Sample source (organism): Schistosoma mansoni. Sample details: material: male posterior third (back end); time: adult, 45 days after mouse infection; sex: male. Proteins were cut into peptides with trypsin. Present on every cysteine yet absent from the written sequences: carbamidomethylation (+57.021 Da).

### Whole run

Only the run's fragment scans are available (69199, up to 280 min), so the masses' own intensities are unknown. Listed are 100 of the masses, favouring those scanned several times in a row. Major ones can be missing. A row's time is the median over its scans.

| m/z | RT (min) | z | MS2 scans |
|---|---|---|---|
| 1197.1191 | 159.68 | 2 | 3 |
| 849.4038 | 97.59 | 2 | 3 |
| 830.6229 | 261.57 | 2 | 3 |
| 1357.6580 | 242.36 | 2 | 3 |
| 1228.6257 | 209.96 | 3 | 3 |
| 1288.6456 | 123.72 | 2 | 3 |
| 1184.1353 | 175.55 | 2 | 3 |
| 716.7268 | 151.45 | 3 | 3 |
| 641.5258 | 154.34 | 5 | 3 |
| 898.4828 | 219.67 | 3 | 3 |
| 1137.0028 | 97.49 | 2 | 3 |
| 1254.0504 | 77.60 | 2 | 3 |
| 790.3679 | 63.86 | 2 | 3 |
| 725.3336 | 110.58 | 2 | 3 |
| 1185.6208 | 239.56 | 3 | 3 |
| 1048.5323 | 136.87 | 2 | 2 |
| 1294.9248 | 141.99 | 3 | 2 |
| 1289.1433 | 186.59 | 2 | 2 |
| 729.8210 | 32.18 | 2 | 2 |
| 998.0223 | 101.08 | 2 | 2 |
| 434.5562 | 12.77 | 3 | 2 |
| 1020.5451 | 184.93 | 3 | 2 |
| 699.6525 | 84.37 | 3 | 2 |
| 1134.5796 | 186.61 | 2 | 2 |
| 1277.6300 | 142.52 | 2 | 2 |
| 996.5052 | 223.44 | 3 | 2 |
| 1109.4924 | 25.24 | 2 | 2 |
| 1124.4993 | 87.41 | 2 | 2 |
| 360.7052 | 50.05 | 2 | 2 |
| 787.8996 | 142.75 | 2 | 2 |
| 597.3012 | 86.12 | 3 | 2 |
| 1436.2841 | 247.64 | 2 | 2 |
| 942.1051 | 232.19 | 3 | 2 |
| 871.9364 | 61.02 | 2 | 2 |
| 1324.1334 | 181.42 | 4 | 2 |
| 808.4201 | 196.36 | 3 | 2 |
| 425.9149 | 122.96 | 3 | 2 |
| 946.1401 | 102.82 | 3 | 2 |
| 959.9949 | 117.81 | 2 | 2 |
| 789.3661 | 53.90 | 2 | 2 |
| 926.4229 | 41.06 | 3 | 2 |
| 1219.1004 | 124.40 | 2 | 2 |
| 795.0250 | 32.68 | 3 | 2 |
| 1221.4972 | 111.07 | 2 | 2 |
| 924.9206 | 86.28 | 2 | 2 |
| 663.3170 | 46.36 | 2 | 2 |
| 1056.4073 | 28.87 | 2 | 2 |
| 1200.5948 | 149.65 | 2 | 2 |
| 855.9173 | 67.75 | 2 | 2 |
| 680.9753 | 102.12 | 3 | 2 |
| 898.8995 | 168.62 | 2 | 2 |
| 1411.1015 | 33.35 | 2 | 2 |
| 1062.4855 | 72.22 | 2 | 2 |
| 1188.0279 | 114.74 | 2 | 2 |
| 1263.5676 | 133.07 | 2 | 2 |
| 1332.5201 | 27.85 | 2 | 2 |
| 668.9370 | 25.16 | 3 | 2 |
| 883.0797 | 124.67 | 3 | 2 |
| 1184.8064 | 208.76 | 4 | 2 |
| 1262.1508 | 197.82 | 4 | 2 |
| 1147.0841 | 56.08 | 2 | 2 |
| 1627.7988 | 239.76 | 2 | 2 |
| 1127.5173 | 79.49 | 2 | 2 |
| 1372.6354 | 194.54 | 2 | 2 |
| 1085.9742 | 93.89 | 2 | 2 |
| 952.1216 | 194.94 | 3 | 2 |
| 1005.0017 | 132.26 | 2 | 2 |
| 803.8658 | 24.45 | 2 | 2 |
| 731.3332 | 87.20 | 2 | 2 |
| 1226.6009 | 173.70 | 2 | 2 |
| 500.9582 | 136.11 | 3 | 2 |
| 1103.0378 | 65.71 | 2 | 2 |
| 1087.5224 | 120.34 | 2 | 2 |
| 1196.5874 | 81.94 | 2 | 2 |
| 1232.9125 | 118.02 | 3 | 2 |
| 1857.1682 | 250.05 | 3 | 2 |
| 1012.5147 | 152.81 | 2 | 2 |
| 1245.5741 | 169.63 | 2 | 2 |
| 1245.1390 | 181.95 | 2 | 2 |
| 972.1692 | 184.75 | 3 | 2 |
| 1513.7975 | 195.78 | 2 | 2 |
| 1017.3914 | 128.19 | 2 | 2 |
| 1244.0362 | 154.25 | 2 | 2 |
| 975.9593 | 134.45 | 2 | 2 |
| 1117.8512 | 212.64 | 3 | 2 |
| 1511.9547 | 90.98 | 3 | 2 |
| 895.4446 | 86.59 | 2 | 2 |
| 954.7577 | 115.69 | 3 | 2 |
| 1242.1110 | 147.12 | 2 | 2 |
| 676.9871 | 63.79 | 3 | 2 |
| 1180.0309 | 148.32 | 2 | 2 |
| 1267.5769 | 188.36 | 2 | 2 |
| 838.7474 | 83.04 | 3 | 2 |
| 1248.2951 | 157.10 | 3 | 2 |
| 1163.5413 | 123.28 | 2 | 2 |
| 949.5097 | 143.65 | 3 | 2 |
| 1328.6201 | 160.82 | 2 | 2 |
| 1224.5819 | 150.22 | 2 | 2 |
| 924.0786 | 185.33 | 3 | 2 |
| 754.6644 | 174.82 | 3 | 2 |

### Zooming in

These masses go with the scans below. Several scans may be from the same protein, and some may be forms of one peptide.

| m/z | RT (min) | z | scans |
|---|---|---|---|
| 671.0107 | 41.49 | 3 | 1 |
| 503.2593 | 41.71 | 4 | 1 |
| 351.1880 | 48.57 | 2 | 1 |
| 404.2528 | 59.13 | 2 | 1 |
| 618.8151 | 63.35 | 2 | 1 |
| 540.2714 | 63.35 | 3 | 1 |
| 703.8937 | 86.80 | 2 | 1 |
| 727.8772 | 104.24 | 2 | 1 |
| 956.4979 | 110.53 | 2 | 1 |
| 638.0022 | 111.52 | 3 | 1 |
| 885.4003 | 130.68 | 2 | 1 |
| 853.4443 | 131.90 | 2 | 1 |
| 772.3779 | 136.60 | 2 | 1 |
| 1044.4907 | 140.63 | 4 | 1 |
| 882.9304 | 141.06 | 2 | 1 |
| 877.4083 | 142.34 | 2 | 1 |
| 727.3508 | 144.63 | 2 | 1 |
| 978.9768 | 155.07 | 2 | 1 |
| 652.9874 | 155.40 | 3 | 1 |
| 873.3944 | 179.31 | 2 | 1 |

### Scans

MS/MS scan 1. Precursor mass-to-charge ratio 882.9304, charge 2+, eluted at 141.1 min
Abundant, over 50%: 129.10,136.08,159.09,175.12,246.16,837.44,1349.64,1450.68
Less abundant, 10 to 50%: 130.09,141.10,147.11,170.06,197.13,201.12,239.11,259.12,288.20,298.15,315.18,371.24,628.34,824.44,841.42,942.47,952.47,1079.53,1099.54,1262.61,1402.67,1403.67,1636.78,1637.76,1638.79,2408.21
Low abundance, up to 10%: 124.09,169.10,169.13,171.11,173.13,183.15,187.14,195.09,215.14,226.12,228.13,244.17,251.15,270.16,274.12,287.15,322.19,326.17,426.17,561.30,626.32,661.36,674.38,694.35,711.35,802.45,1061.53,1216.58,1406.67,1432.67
Proposed peptide: KWTSYFDYIVTDAR
Match confidence: firm
Interpreted peaks:
246.16  y2
1450.68  y12
175.12  y1
159.09  W immonium
837.44  y7
136.08  Y immonium
1349.64  y11
1099.54  y9
952.47  y8
315.18  b2
1262.61  y10
298.15  b2-NH3
1636.78  y13
201.12  int(VT)
674.38  y6
561.30  y5
426.17  int(YFD)
1432.67  y12-H2O
173.13  int(VT-CO)

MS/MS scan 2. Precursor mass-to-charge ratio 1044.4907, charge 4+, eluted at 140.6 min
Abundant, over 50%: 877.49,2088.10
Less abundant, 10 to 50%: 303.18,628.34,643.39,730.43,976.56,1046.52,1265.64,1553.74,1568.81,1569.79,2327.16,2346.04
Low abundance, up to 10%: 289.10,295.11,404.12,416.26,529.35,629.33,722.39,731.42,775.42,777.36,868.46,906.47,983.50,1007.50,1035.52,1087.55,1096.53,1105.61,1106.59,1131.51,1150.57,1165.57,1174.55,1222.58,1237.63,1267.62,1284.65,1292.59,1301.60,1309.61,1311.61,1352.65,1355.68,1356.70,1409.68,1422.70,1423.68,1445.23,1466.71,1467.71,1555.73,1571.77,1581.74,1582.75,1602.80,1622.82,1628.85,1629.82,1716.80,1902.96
Proposed peptide: VVCQDTGQPSIGHHM(+15.99)GPLETGQIYSGGSCEVFSNLIGAR
Match confidence: good
Interpreted peaks:
877.49  y8
976.56  y9
730.43  y7
2346.04  b22
303.18  y3
1553.74  y15
1265.64  y11
643.39  y6
1409.68  y13
1105.61  y10
416.26  y4
777.36  y15++
1467.71  y14 iso1
1466.71  y14
1096.53  y31+++
404.12  int(CQD)
1716.80  y16
529.35  y5
1352.65  y12
1311.61  b24++

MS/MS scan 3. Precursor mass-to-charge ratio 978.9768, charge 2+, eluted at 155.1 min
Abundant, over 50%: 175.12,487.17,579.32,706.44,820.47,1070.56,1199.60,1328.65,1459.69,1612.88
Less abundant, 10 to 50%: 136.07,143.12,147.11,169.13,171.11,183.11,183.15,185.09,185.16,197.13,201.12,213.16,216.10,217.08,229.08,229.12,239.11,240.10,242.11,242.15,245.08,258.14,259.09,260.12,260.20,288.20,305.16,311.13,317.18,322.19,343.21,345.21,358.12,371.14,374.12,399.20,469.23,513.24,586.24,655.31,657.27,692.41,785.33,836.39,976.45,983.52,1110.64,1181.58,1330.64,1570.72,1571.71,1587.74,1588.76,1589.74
Proposed peptide: AVAQQMEESYGALGSIFR
Match confidence: firm
Interpreted peaks:
1459.69  y13
1070.56  y10
1328.65  y12
1199.60  y11
820.47  y8
579.32  y5
175.12  y1
143.12  a2
171.11  b2
983.52  y9
1588.76  y14 iso1
692.41  y6
1181.58  y11-H2O
1571.71  y14-NH3 iso1
259.09  int(EE)
201.12  int(SI)
242.15  b3
1570.72  y14-NH3
1587.74  y14
322.19  y2
258.14  int(LGS)
183.11  int(SI-H2O)
217.08  int(ES)
305.16  y2-NH3

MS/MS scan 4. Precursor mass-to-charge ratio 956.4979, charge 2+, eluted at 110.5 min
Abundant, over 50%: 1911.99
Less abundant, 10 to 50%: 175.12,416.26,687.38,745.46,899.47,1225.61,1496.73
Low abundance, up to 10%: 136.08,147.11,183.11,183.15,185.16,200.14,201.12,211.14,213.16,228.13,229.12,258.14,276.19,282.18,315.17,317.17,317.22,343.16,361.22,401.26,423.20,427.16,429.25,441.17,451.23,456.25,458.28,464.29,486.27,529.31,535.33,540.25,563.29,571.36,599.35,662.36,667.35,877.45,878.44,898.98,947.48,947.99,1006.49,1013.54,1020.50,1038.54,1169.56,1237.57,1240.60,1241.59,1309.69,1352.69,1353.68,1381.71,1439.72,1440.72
Proposed peptide: DLNISSNIRPDVGDLQR
Match confidence: firm
Interpreted peaks:
1911.99  p
1496.73  b14
416.26  y3
687.38  y6
1225.61  b11
175.12  y1
898.98  y16++
343.16  b3
201.12  a2
947.99  p-NH3++
229.12  b2
1440.72  y13-NH3 iso1
1439.72  y13-NH3
1381.71  b13
1013.54  b9
315.17  a3
456.25  b4
1352.69  y12-NH3
1038.54  y9-NH3

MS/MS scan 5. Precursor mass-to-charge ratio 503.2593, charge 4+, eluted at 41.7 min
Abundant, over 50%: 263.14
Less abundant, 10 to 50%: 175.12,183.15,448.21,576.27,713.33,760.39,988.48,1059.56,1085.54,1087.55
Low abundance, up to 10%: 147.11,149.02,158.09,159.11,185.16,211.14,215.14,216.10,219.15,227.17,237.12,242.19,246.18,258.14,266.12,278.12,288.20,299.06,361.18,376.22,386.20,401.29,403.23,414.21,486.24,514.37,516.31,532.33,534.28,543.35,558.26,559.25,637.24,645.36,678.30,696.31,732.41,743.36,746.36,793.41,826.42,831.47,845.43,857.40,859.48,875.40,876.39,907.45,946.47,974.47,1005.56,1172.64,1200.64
Proposed peptide: PIEQRPYSNVIHQSGER
Match confidence: firm
Interpreted peaks:
713.33  y6
576.27  y5
448.21  y4
175.12  y1
183.15  a2
1085.54  b9
826.42  y7
559.25  y5-NH3
558.26  y5-H2O
211.14  b2
216.10  y4-NH3++
361.18  y3
845.43  b15-NH3++
414.21  int(EQR)
158.09  y1-NH3
696.31  y6-NH3

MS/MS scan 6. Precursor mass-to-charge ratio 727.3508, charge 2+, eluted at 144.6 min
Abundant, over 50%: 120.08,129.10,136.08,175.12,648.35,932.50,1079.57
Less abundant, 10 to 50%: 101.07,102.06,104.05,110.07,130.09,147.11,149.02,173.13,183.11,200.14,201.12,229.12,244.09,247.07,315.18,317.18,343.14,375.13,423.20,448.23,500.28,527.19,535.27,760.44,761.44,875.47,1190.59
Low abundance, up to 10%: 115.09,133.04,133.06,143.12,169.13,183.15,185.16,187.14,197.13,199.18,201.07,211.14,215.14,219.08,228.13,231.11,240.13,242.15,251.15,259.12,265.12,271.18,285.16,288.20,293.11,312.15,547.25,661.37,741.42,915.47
Proposed peptide: MDQFGNILSCLR
Match confidence: firm
Interpreted peaks:
932.50  y8
648.35  y5
120.08  F immonium
1079.57  y9
175.12  y1
535.27  y4
104.05  M immonium
761.44  y6
201.12  int(LS)
375.13  b3
875.47  y7
244.09  int(DQ)
247.07  b2
173.13  int(LS-CO)
183.11  int(LS-H2O)
448.23  y3
200.14  int(NI-CO)
1190.59  y10-NH3
288.20  y2
915.47  y8-NH3
133.04  C(cam) immonium
228.13  int(NI)
285.16  int(GNI)
219.08  a2
271.18  y2-NH3

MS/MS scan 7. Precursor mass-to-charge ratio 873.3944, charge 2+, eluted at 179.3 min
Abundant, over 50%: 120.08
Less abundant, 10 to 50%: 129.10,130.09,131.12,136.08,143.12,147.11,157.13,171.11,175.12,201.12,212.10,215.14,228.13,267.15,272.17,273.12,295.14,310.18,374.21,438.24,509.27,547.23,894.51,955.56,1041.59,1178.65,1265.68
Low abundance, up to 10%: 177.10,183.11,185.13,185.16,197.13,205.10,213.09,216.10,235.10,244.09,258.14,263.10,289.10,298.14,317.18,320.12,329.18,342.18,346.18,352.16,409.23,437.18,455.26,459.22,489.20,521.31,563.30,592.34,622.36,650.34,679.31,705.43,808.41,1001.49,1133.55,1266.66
Proposed peptide: FFGFDMDYTLAQYK
Match confidence: firm
Interpreted peaks:
120.08  F immonium
136.08  Y immonium
267.15  a2
129.10  y1-H2O
295.14  b2
509.27  y4
147.11  y1
130.09  y1-NH3
438.24  y3
310.18  y2
352.16  b3
1001.49  y8
622.36  y5
320.12  int(GFD)

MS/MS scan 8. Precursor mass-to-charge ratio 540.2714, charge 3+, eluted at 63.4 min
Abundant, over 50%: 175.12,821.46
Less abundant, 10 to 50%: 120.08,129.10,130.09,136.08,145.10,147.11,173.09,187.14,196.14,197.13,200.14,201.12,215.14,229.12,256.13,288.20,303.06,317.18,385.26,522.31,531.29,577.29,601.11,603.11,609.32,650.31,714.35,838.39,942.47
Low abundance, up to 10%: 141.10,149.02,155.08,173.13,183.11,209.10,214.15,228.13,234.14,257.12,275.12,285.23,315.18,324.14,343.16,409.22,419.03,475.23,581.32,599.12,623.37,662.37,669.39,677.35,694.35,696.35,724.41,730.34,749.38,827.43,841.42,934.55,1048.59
Proposed peptide: KYEPTWHCIIGSK
Match confidence: fair
Interpreted peaks:
136.08  Y immonium
129.10  y1-H2O
130.09  y1-NH3
147.11  y1
677.35  y6
234.14  y2

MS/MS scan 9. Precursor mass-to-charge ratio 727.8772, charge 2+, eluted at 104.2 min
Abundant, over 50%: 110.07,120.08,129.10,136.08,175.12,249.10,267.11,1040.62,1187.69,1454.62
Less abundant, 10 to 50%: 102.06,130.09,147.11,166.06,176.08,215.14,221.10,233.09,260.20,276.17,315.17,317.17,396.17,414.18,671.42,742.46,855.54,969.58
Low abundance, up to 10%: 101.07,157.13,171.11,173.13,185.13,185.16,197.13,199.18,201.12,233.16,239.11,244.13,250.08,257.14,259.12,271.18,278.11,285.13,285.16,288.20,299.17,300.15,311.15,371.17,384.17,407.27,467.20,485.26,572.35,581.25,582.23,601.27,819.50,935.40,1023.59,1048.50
Proposed peptide: YNDDKDIALFLK
Match confidence: firm
Interpreted peaks:
136.08  Y immonium
120.08  F immonium
129.10  y1-H2O
147.11  y1
130.09  y1-NH3
260.20  y2
407.27  y3
819.50  y7
935.40  b8
1048.50  b9
278.11  b2
Looks chimeric with: EHFANLAVNAVLR, 2+, precursor 727.40. Ions: y1 175.12, b2 267.11, y2 288.20, b3 414.18, y5 572.35, y6 671.42, y7 742.46, y8 855.54, y9 969.58, y10 1040.62, y11 1187.69

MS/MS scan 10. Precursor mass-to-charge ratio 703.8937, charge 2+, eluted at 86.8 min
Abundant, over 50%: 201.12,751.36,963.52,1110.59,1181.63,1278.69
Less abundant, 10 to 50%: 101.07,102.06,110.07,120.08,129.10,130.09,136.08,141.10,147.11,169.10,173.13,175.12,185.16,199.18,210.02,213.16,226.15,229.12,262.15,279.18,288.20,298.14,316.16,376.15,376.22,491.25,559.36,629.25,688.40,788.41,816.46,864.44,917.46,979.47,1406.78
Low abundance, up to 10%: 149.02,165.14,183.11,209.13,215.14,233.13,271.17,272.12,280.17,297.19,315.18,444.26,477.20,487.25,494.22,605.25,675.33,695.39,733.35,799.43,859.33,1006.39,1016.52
Proposed peptide: KPAFFQEGTILR
Match confidence: firm
Interpreted peaks:
1278.69  y11
1181.63  y10
1110.59  y9
963.52  y8
169.10  int(PA)
175.12  y1
120.08  F immonium
816.46  y7
559.36  y5
141.10  int(PA-CO)
688.40  y6
279.18  b3-H2O
1406.78  p
101.07  Q immonium
102.06  E immonium
226.15  b2
288.20  y2
799.43  y7-NH3
215.14  int(TI)
209.13  b2-NH3
444.26  b4
297.19  b3
271.17  y2-NH3
280.17  b3-NH3

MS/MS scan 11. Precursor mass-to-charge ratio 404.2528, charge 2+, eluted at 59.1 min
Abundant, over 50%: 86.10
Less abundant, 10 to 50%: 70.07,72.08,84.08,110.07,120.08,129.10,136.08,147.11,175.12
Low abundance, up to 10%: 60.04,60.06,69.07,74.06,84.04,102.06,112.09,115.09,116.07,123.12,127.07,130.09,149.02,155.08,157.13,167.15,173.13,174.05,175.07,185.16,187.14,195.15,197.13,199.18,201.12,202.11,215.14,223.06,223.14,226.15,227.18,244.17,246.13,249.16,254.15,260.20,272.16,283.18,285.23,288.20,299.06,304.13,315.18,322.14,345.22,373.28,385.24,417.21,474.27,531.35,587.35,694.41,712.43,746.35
Proposed peptide: LYGTLLK
Match confidence: good
Interpreted peaks:
86.10  L/I immonium
136.08  Y immonium
84.08  K-NH3 immonium
129.10  y1-H2O
147.11  y1
254.15  int(GTL-H2O)
249.16  a2
260.20  y2
130.09  y1-NH3
531.35  y5
199.18  int(LL-CO)
322.14  int(YGT)
272.16  int(GTL)
74.06  T immonium
304.13  int(YGT-H2O)
187.14  int(TL-CO)
215.14  int(TL)
373.28  y3
197.13  int(TL-H2O)
694.41  y6
417.21  b4-H2O
227.18  int(LL)
385.24  int(GTLL)

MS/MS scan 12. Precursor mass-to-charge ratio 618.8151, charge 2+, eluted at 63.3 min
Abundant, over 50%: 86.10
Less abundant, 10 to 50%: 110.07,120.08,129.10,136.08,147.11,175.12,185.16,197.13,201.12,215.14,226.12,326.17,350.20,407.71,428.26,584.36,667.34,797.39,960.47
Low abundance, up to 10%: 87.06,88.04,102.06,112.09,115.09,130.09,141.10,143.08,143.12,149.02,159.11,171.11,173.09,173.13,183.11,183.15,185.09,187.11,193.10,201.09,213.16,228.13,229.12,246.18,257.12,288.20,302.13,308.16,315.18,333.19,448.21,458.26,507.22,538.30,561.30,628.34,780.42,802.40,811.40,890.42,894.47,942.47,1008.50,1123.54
Proposed peptide: IDNNLETVYR
Match confidence: firm
Interpreted peaks:
86.10  L/I immonium
175.12  y1
136.08  Y immonium
201.12  a2
667.34  y5
538.30  y4
102.06  E immonium
1123.54  y9
780.42  y6
112.09  R-NH3 immonium
1008.50  y8
87.06  N immonium
229.12  b2
894.47  y7
88.04  D immonium

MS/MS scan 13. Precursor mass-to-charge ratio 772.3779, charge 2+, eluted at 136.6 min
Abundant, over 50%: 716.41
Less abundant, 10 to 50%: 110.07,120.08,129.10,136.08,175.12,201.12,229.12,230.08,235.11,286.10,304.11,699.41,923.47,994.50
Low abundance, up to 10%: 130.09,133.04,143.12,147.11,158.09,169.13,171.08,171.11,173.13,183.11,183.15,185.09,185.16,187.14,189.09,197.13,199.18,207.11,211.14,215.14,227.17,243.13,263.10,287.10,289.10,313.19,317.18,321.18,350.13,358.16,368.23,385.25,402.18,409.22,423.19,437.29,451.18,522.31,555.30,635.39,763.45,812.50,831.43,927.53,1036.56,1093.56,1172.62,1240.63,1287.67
Proposed peptide: TSDFVYDPSFPLR
Match confidence: firm
Interpreted peaks:
716.41  y6
120.08  F immonium
136.08  Y immonium
304.11  b3
175.12  y1
994.50  y8
286.10  b3-H2O
235.11  int(SF)
368.23  y3-NH3
423.19  a4
1093.56  y9
211.14  int(PL)
263.10  int(DF)
207.11  int(SF-CO)
183.15  int(PL-CO)
385.25  y3
171.08  b2-H2O
189.09  b2
831.43  y7
350.13  int(SDF)
451.18  b4
185.09  int(PS)
158.09  y1-NH3
1240.63  y10

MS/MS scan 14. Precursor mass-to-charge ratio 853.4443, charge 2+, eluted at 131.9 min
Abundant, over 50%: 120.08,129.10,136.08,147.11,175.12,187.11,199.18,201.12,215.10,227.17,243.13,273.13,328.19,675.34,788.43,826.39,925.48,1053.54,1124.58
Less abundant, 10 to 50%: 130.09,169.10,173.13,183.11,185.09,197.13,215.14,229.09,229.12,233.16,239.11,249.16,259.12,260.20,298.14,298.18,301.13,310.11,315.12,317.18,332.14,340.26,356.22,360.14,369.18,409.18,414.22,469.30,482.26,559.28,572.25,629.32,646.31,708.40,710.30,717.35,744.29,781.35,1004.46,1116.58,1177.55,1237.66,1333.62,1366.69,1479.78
Proposed peptide: DVLYVGDHVYGDILK
Match confidence: firm
Interpreted peaks:
215.10  b2
129.10  y1-H2O
328.19  b3
136.08  Y immonium
187.11  a2
147.11  y1
130.09  y1-NH3
1116.58  y10
708.40  y6
1333.62  b12
629.32  b6-H2O
310.11  int(GDH)
260.20  y2
Looks chimeric with: LILEIAQHLGENTVR, 2+, precursor 853.49. Ions: y1 175.12, b2 227.17, b4 469.30, y6 675.34, y7 788.43, y8 925.48, y10 1124.58

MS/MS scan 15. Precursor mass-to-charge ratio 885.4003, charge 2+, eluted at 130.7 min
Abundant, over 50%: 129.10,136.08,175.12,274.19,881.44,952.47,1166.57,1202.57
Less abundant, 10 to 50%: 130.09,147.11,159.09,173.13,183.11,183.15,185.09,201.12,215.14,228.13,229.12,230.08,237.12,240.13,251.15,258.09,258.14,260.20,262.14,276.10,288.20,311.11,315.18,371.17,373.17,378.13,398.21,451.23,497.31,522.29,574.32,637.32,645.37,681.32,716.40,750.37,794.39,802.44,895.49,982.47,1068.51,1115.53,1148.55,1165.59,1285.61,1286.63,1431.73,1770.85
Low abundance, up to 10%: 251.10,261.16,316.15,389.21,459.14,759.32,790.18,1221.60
Proposed peptide: GSLYM(+15.99)SYASIYEDVR
Match confidence: good
Interpreted peaks:
1202.57  y10
274.19  y2
136.08  Y immonium
952.47  y8
175.12  y1
881.44  y7
240.13  b3-H2O
1115.53  y9
1285.61  y11-CH4SO
681.32  y5
258.14  b3
389.21  y3

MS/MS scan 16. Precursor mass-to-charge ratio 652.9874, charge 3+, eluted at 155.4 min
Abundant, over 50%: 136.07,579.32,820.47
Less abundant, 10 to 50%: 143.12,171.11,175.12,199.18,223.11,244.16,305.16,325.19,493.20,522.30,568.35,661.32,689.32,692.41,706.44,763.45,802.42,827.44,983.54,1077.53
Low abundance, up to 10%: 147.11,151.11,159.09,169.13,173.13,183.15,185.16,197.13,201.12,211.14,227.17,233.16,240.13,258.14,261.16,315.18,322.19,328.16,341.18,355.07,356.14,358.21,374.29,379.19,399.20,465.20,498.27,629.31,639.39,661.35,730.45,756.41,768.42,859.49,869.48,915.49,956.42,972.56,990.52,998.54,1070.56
Same neutral mass as scan 3, in a different charge state and at about the same time. Shared peaks include scan 3's b2, y1, y2, y5, y6, y8, y9 and y10.
Proposed peptide: AVAQQMEESYGALGSIFR
Match confidence: firm
Interpreted peaks:
579.32  y5
820.47  y8
136.07  Y immonium
692.41  y6
175.12  y1
143.12  a2
171.11  b2
522.30  y4
763.45  y7
305.16  y2-NH3
983.54  y9
201.12  int(SI)
1070.56  y10
240.13  int(LGS-H2O)
322.19  y2
328.16  int(AQQ)
173.13  int(SI-CO)
258.14  int(LGS)
956.42  b9-H2O
629.31  b6
233.16  int(IF-CO)
498.27  b5
261.16  int(IF)
Looks chimeric with: VAPEEHPVLLTEAPLNPK, 3+, precursor 652.03. Ions: y1 147.11, y2 244.16, y3 358.21, y5 568.35, y6 639.39, y7 768.42

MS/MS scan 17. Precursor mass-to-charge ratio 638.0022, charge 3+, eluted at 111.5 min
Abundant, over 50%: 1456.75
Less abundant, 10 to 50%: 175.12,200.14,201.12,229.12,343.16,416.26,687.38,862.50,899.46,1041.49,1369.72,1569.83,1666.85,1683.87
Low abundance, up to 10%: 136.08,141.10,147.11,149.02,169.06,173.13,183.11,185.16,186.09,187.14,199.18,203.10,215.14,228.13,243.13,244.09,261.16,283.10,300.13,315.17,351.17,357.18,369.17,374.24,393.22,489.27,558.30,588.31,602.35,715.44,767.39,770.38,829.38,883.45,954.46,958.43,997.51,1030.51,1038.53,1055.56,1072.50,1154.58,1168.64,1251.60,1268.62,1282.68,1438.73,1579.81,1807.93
Same neutral mass as scan 4, in a different charge state. Recurring here: that scan's b2, b3, y1, y3 and y6.
Proposed peptide: DLNISSNIRPDVGDLQR
Match confidence: firm
Interpreted peaks:
1456.75  y13
201.12  a2
1683.87  y15
1569.83  y14
416.26  y3
687.38  y6
899.46  y8
1369.72  y12
229.12  b2
1666.85  y15-NH3
343.16  b3
175.12  y1
200.14  int(LN-CO)
228.13  int(LN)
1438.73  y13-H2O
1038.53  y9-NH3
315.17  a3
1168.64  y10
1282.68  y11
1055.56  y9
588.31  y5
369.17  int(PDVG)
357.18  int(DLQ)

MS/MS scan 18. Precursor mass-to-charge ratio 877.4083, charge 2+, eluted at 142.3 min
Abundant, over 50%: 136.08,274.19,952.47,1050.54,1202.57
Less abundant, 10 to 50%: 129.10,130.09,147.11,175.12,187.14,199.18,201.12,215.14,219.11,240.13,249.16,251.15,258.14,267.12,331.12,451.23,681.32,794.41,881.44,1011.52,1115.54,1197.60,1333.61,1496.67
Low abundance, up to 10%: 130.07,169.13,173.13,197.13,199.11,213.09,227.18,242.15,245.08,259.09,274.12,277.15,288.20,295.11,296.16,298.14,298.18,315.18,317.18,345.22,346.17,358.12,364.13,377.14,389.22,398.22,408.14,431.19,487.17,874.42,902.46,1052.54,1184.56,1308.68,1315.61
Against scan 15, this peptide measures about 15.98 Da lighter. The peaks in common include scan 15's y1, y2, y3, y5, y7, y8, y9 and y10.
Proposed peptide: GSLYMSYASIYEDVR
Match confidence: firm
Interpreted peaks:
1202.57  y10
274.19  y2
136.08  Y immonium
952.47  y8
175.12  y1
881.44  y7
240.13  b3-H2O
1115.54  y9
1333.61  y11
681.32  y5
258.14  b3
249.16  int(LY-CO)
1496.67  y12
201.12  int(SL)
267.12  int(YM-CO)
794.41  y6
173.13  int(SL-CO)
245.08  int(ED)
1184.56  y10-H2O
277.15  int(LY)
389.22  y3
408.14  int(YED)
1315.61  y11-H2O
295.11  int(YM)

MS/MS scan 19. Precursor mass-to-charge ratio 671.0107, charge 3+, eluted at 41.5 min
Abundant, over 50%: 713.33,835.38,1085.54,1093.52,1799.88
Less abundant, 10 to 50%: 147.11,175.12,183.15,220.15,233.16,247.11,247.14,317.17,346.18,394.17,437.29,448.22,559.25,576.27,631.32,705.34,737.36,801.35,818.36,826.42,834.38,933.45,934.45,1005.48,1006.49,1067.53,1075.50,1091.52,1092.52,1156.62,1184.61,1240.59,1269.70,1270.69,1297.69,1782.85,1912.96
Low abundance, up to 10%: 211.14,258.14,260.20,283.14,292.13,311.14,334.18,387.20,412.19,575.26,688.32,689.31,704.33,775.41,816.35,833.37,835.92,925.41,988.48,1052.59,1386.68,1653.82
Proposed peptide: PIEQRPYSNVIHQSGER at M+1
Match confidence: firm
Interpreted peaks:
713.33  y6
1085.54  b9
1799.88  y15
576.27  y5
1912.96  y16
175.12  y1
183.15  a2
1156.62  a10
1184.61  b10
826.42  y7
448.22  y4
559.25  y5-NH3
1782.85  y15-NH3
1297.69  b11
1067.53  b9-H2O
1269.70  a11
1386.68  y12
1653.82  y14-NH3
835.92  y14++
211.14  b2

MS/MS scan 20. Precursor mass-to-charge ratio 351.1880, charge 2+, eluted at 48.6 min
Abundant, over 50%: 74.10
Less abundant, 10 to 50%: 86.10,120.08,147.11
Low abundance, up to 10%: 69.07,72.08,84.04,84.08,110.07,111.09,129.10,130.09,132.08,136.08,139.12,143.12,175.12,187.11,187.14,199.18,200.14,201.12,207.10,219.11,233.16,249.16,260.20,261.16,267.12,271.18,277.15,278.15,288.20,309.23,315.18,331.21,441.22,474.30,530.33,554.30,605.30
Proposed peptide: no confident match

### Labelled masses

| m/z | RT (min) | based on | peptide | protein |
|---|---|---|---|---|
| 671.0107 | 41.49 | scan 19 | PIEQRPYSNVIHQSGER at M+1 | Dynein light chain (G4LUC6) |
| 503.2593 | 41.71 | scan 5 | PIEQRPYSNVIHQSGER | Dynein light chain (G4LUC6) |
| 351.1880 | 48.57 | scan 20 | no label | - |
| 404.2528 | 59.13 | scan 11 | LYGTLLK | Putative cytosolic purine 5-nucleotidase (A0A3Q0KP95) |
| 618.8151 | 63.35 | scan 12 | IDNNLETVYR | Putative cytosolic purine 5-nucleotidase (A0A3Q0KP95) |
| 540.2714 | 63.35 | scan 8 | KYEPTWHCIIGSK (uncertain) | Dynein light chain (G4LUC6), if the peptide is right |
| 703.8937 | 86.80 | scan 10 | KPAFFQEGTILR | Putative cytosolic purine 5-nucleotidase (A0A3Q0KP95) |
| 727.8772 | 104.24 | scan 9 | YNDDKDIALFLK | Dynein light chain (G4LUC6) |
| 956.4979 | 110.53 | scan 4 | DLNISSNIRPDVGDLQR | Putative cytosolic purine 5-nucleotidase (A0A3Q0KP95) |
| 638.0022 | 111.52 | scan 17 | DLNISSNIRPDVGDLQR | Putative cytosolic purine 5-nucleotidase (A0A3Q0KP95) |
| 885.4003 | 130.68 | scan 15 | GSLYM(+15.99)SYASIYEDVR | Putative cytosolic purine 5-nucleotidase (A0A3Q0KP95) |
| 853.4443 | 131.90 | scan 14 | DVLYVGDHVYGDILK | Putative cytosolic purine 5-nucleotidase (A0A3Q0KP95) |
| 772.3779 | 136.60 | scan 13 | TSDFVYDPSFPLR | Putative cytosolic purine 5-nucleotidase (A0A3Q0KP95) |
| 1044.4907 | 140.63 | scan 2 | VVCQDTGQPSIGHHM(+15.99)GPLETGQIYSGGSCEVFSNLIGAR | Putative cytosolic purine 5-nucleotidase (A0A3Q0KP95) |
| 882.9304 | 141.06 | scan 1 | KWTSYFDYIVTDAR | Putative cytosolic purine 5-nucleotidase (A0A3Q0KP95) |
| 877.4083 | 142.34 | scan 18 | GSLYMSYASIYEDVR | Putative cytosolic purine 5-nucleotidase (A0A3Q0KP95) |
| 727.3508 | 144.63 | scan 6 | MDQFGNILSCLR | Putative cytosolic purine 5-nucleotidase (A0A3Q0KP95) |
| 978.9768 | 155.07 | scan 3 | AVAQQMEESYGALGSIFR | Putative cytosolic purine 5-nucleotidase (A0A3Q0KP95) |
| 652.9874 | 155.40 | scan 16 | AVAQQMEESYGALGSIFR | Putative cytosolic purine 5-nucleotidase (A0A3Q0KP95) |
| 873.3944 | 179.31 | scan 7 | FFGFDMDYTLAQYK | Putative cytosolic purine 5-nucleotidase (A0A3Q0KP95) |

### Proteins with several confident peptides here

- Scans 1, 2, 3, 4, 6, 7, 10, 11, 12, 13, 14, 15, 16, 17 and 18: 12 peptides of Putative cytosolic purine 5-nucleotidase (A0A3Q0KP95). These scans cover residues 39-52, 77-89, 96-114, 178-192, 265-329, 332-346, 382-408 and 412-429 of its 546 residues.
- Scans 5, 9 and 19: 2 peptides of Dynein light chain (G4LUC6). These scans cover residues 2-18 and 46-57 of its 103 residues. Scan 8 may belong here too.